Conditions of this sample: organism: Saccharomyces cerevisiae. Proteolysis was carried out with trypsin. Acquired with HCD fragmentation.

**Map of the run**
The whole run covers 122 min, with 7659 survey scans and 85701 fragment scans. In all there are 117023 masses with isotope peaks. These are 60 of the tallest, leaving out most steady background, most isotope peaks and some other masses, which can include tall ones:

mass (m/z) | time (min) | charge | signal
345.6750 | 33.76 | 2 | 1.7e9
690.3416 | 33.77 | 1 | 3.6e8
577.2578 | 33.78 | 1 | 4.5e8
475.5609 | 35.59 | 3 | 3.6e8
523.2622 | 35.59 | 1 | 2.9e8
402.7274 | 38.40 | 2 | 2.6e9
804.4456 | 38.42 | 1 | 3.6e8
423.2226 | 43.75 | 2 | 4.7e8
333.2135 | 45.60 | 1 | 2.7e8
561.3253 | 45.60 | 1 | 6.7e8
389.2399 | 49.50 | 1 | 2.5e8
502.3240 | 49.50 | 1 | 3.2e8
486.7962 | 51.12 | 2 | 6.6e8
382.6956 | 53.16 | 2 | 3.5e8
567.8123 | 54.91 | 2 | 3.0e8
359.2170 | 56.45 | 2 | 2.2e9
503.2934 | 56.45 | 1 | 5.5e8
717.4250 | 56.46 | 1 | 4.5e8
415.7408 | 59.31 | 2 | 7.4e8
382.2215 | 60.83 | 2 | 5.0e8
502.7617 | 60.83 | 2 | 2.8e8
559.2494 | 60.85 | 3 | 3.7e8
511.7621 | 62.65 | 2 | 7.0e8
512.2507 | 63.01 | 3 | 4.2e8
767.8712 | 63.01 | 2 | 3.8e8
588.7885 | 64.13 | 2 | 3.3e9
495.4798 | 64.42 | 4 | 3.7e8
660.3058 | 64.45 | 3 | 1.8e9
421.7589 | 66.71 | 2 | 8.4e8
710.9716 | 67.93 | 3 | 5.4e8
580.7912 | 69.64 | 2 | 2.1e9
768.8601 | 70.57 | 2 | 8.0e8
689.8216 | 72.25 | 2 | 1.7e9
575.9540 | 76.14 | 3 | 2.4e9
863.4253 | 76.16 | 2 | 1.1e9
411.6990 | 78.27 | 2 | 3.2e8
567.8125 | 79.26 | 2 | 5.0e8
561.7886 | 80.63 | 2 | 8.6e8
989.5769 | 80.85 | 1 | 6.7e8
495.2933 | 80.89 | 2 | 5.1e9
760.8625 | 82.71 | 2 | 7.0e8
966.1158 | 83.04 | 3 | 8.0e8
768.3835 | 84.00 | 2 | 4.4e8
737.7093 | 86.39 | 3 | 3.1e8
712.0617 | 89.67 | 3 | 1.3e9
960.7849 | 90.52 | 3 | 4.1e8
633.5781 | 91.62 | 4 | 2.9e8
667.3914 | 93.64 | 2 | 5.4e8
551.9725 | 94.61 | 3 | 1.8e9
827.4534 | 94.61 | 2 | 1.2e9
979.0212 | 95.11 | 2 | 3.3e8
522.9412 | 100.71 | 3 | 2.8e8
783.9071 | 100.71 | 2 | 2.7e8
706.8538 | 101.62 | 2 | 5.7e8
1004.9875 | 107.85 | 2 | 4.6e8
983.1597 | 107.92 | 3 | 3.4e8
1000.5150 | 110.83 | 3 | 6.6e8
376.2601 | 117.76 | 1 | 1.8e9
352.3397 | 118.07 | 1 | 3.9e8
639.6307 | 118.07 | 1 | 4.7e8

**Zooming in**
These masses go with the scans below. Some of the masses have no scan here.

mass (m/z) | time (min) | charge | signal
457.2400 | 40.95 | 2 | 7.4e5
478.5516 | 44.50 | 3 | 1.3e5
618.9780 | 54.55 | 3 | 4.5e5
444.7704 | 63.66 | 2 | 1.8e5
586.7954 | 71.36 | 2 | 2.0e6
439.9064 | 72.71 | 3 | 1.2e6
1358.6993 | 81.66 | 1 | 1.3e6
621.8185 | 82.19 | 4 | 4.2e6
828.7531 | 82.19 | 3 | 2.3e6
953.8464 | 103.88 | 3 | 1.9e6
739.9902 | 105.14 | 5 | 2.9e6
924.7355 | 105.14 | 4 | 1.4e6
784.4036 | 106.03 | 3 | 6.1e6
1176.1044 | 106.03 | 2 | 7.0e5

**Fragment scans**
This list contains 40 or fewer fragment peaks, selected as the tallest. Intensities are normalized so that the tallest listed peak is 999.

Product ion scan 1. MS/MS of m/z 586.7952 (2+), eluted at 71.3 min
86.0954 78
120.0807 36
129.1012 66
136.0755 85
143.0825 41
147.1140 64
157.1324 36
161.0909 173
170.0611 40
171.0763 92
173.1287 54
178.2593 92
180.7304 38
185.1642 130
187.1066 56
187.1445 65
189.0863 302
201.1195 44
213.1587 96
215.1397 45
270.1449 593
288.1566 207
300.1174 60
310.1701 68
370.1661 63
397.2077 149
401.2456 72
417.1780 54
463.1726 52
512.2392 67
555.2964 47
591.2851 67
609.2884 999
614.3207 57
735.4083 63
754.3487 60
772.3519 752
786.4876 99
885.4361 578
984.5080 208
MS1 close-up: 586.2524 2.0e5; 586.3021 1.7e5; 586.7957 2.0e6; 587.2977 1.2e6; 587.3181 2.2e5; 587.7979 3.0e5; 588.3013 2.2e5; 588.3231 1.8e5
Candidate sequences:
1. TSVLYPDSYK: 0.99
Marked peaks: imm. L/I (86.10), y1-H2O (129.10), imm. Y (136.08), y1 (147.11), a2 (161.09), b2-H2O (171.08), internal VL-CO (185.16), internal SV (187.11), b2 (189.09), internal VL (213.16), b3-H2O (270.14), b3 (288.16), internal PDS (300.12), y2 (310.17), y3 (397.21), b4 (401.25), y4 (512.24), y5-H2O (591.29), y5 (609.29), y6-H2O (754.35), y6 (772.35), y7 (885.44), y8 (984.51)

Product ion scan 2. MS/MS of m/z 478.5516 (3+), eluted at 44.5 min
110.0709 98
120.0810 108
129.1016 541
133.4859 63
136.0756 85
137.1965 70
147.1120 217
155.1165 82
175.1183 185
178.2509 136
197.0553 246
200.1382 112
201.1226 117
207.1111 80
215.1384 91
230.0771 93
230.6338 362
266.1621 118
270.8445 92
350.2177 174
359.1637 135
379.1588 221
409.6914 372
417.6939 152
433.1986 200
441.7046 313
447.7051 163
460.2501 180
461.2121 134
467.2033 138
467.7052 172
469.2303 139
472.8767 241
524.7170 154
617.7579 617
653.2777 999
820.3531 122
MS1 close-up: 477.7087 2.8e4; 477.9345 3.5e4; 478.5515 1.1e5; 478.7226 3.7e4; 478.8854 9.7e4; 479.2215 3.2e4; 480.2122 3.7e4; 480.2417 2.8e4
Candidate sequences:
1. KAWDDNEDERR: 0.99
Marked peaks: y1 (175.12), b2 (200.14), internal DN (230.08), y3^2 (230.63), y6^2 (409.69), y7^2 (467.20), precursor-NH3^3 (472.88), y8^2 (524.72), y9^2 (617.76), y10^2 (653.28)

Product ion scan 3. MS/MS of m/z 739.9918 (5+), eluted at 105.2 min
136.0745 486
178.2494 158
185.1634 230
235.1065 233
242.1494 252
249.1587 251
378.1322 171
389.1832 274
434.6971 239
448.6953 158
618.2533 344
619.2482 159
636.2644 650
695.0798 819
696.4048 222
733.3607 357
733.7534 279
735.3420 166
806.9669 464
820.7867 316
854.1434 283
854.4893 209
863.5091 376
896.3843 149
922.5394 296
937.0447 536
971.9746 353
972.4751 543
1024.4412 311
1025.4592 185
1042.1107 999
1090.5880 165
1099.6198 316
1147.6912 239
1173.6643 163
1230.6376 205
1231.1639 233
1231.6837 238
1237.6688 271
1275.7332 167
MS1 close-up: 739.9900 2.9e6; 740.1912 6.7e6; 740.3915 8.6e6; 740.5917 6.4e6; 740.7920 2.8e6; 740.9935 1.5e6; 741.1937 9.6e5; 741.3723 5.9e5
Candidate sequences:
1. QEYTNPYQLVDFDPLFISHLGAPKPLHVSLTR: 0.90
Marked peaks: imm. Y (136.07), internal QL (242.15), internal DFD (378.13), internal PYQ (389.18), b5-H2O (618.25), b5-NH3 (619.25), b5 (636.26), y19^3 (695.08), y15^2 (806.97), y22^3 (820.79), y16-H2O^2 (854.49), y16^2 (863.51), b7 (896.38), y8 (922.54), y17^2 (937.04), b8 (1024.44), y19^2 (1042.11), y20^2 (1099.62), y10 (1147.69), y12 (1275.73)

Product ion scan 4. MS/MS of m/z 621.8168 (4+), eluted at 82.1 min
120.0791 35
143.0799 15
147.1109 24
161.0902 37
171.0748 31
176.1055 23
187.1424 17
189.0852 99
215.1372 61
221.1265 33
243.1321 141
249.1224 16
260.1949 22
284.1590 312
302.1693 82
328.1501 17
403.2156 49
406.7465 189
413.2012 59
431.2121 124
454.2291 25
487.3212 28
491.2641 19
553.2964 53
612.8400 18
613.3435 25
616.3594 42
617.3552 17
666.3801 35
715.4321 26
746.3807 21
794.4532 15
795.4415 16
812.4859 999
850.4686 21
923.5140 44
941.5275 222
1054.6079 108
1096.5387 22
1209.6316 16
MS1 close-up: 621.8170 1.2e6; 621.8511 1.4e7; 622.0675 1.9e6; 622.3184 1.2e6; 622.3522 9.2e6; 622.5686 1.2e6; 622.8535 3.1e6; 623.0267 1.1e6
Candidate sequences:
1. FTDAGDKPTTQIIDMGPHEIGIK: 0.90
Marked peaks: imm. F (120.08), y1 (147.11), a2 (221.13), b2 (249.12), y2 (260.19), y8^3 (284.16), y9^2 (491.26), y8 (850.47), y10 (1096.54), y11 (1209.63)

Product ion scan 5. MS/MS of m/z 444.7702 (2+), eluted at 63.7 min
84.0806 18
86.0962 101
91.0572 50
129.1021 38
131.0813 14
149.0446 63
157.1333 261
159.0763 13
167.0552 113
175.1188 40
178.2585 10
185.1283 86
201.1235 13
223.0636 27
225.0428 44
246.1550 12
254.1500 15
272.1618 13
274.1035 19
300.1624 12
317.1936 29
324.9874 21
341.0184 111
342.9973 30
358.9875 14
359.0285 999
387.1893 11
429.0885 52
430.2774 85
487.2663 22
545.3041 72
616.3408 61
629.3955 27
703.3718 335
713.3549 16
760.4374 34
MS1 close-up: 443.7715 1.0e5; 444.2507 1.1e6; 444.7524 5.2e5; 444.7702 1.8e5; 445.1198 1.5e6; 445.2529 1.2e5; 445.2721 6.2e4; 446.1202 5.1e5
Candidate sequences:
1. KMVEILR: 0.90
Marked peaks: imm. K-NH3 (84.08), imm. L/I (86.10), y1 (175.12), y5 (629.40), y6 (760.44)

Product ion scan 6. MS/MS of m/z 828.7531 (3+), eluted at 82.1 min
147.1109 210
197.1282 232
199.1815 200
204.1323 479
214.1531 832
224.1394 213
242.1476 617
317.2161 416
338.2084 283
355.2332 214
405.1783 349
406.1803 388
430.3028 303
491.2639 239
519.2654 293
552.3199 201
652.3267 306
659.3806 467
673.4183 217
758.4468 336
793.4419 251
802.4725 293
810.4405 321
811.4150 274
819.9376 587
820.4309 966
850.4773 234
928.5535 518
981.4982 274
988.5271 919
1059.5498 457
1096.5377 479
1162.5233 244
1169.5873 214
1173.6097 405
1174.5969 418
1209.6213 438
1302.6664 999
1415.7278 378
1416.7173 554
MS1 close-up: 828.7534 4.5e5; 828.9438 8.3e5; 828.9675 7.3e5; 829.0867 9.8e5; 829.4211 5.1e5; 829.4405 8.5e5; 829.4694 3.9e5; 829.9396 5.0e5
Same neutral mass as scan 4, at another charge and at about the same time. Shared peaks include scan 4's y1, y8, y9^2, y10 and y11.
Candidate sequences:
1. FTDAGDKPTTQIIDMGPHEIGIK: 0.90
Marked peaks: y1 (147.11), y3 (317.22), internal QII (355.23), y4 (430.30), y9^2 (491.26), y7 (793.44), y8 (850.48), y9 (981.50), y18-NH3^2 (988.53), y10 (1096.54), b11 (1162.52), b22^2 (1169.59), y11 (1209.62)

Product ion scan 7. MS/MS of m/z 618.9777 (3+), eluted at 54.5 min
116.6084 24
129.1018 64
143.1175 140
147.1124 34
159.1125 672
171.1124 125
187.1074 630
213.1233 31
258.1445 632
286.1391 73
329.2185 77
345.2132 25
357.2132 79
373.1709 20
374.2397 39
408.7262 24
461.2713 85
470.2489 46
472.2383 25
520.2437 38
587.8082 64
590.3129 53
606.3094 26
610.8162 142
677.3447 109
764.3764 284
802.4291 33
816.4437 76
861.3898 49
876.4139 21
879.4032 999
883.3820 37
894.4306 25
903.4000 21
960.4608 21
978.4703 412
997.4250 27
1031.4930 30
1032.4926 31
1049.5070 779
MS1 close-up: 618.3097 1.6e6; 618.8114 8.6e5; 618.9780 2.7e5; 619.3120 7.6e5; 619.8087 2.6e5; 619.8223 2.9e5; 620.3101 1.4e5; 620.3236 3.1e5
Candidate sequences:
1. SKEVHTNQDPLDVSASK: 0.60
2. something unlisted: 0.40
Marked peaks: y1-H2O (129.10), y1 (147.11), y8^2 (408.73), b9^2 (520.24), y6 (606.31), y8 (816.44)

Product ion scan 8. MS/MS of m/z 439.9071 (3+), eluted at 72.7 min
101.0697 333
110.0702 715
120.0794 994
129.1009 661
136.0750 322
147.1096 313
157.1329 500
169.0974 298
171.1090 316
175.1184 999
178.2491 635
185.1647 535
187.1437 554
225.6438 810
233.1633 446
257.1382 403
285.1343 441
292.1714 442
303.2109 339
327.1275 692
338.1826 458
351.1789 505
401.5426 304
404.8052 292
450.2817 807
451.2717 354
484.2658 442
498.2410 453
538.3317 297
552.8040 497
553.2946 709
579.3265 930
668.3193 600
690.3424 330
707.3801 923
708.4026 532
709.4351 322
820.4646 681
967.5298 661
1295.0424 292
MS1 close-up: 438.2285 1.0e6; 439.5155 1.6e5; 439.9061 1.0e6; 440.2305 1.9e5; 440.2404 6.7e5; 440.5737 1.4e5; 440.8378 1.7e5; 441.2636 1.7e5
Candidate sequences:
1. VNHFIQEFKR: 0.99
Marked peaks: imm. Q (101.07), imm. H (110.07), imm. F (120.08), y1 (175.12), y3^2 (225.64), internal HF-CO (257.14), internal HF (285.13), y2 (303.21), b3 (351.18), y3 (450.28), y7^2 (484.27), b4 (498.24), y8^2 (552.80), y4 (579.33), y5 (707.38), y6 (820.46), y7 (967.53)

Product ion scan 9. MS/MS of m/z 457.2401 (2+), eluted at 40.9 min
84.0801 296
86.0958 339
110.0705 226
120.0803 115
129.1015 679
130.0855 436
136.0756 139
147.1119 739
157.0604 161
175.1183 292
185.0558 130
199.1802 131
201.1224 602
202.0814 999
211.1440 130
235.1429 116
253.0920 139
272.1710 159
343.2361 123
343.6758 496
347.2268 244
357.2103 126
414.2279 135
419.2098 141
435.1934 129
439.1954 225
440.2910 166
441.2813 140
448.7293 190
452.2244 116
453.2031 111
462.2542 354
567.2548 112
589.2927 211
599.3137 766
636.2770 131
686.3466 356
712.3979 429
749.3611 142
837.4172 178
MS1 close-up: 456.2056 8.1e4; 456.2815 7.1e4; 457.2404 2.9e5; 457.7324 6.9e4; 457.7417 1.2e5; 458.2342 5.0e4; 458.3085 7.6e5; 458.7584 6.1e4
Candidate sequences:
1. SNIHDSIK: 0.99
Marked peaks: imm. K-NH3 (84.08), imm. L/I (86.10), imm. H (110.07), y1-H2O (129.10), y1-NH3 (130.09), y1 (147.11), b2-NH3 (185.06), internal SI (201.12), b2 (202.08), internal HD (253.09), y3 (347.23), b4-NH3 (435.19), precursor-NH3^2 (448.73), b4 (452.22), y4 (462.25), b5 (567.25), y5 (599.31), b6-H2O (636.28), y6 (712.40), b7-H2O (749.36)

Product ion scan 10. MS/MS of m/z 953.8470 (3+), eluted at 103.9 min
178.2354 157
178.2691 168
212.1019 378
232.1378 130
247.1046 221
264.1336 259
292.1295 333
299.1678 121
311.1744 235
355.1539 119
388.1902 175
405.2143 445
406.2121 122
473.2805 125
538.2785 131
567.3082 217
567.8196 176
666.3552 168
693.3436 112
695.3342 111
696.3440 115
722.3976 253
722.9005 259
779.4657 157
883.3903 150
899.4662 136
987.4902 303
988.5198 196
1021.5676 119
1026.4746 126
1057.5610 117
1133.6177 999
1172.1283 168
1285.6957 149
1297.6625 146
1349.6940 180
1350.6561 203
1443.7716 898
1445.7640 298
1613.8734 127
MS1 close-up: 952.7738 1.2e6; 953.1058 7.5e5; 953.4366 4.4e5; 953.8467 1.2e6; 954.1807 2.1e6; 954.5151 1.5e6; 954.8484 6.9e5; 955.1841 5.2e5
Candidate sequences:
1. QYLITQNGSIQGLPNVPQELKDLYK: 0.90
Marked peaks: internal PN (212.10), a2 (264.13), b2 (292.13), b3-NH3 (388.19), b3 (405.21), y4 (538.28), y9^2 (567.31), y12^2 (722.40), y12^2 isotope (722.90), y6 (779.47), b9-H2O (987.49), y9 (1133.62), y12 (1443.77), y14 (1613.87)

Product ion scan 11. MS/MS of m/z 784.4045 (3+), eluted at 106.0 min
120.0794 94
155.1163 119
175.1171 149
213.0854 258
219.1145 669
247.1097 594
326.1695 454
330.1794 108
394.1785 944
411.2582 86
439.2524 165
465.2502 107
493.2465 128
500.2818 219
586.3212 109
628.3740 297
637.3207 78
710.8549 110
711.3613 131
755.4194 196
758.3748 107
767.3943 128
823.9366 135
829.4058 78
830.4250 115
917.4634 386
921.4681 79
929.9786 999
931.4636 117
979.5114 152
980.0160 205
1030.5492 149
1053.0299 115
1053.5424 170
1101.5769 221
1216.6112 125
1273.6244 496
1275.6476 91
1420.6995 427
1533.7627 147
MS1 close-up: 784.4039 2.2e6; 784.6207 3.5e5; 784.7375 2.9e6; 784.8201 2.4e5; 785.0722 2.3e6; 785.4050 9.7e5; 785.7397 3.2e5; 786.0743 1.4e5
Candidate sequences:
1. M(ox)VFVPDILFGDAISSDKPIDR: 0.99
Marked peaks: imm. F (120.08), y1 (175.12), internal PD (213.09), a2 (219.11), b2 (247.11), internal PDI (326.17), b3-CH4SO (330.18), b3 (394.18), internal PDIL (439.25), a4 (465.25), b4 (493.25), y4 (500.28), internal PDILF (586.32), y5 (628.37), y12^2 (637.32), y13^2 (710.85), y13^2 isotope (711.36), y14^2 (767.39), y15^2 (823.94), y7 (830.43), y8 (917.46), y17-NH3^2 (921.47), y17^2 (929.98), y18^2 (979.51), y18^2 isotope (980.02), y9 (1030.55), y19^2 (1053.03), y10 (1101.58), y11 (1216.61), y12 (1273.62), y13 (1420.70), y14 (1533.76)

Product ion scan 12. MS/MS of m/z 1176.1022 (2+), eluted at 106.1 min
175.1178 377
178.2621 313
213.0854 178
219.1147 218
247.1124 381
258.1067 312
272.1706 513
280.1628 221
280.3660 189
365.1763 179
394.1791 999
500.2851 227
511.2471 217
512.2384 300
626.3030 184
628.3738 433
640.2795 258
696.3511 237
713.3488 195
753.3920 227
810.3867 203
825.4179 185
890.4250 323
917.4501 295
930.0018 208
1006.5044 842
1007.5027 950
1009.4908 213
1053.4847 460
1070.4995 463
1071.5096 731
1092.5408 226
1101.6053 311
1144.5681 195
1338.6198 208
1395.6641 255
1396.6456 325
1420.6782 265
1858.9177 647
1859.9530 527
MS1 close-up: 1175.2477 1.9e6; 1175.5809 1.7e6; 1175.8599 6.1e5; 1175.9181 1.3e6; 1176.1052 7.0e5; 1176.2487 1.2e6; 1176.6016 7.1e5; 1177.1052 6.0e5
The same neutral mass as scan 11, in a different charge state and at about the same time. Shared peaks include scan 11's b2, b3, y1, y4 and y5.
Candidate sequences:
1. M(ox)VFVPDILFGDAISSDKPIDR: 0.70
2. something unlisted: 0.30
Marked peaks: y1 (175.12), a2 (219.11), b2 (247.11), b3 (394.18), y4 (500.29), y5 (628.37), b17-H2O^2 (917.45), y10 (1101.61), y17 (1858.92)

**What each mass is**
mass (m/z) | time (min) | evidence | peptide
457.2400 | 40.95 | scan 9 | SNIHDSIK
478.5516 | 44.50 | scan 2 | KAWDDNEDERR
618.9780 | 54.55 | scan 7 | SKEVHTNQDPLDVSASK (uncertain)
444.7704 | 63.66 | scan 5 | KMVEILR
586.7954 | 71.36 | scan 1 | TSVLYPDSYK
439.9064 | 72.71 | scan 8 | VNHFIQEFKR
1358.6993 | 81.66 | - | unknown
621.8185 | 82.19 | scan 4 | FTDAGDKPTTQIIDMGPHEIGIK
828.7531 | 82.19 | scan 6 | FTDAGDKPTTQIIDMGPHEIGIK
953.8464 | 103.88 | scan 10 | QYLITQNGSIQGLPNVPQELKDLYK
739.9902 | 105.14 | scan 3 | QEYTNPYQLVDFDPLFISHLGAPKPLHVSLTR
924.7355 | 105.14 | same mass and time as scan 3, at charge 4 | QEYTNPYQLVDFDPLFISHLGAPKPLHVSLTR
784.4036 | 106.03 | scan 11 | M(ox)VFVPDILFGDAISSDKPIDR
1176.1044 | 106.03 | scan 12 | M(ox)VFVPDILFGDAISSDKPIDR (uncertain)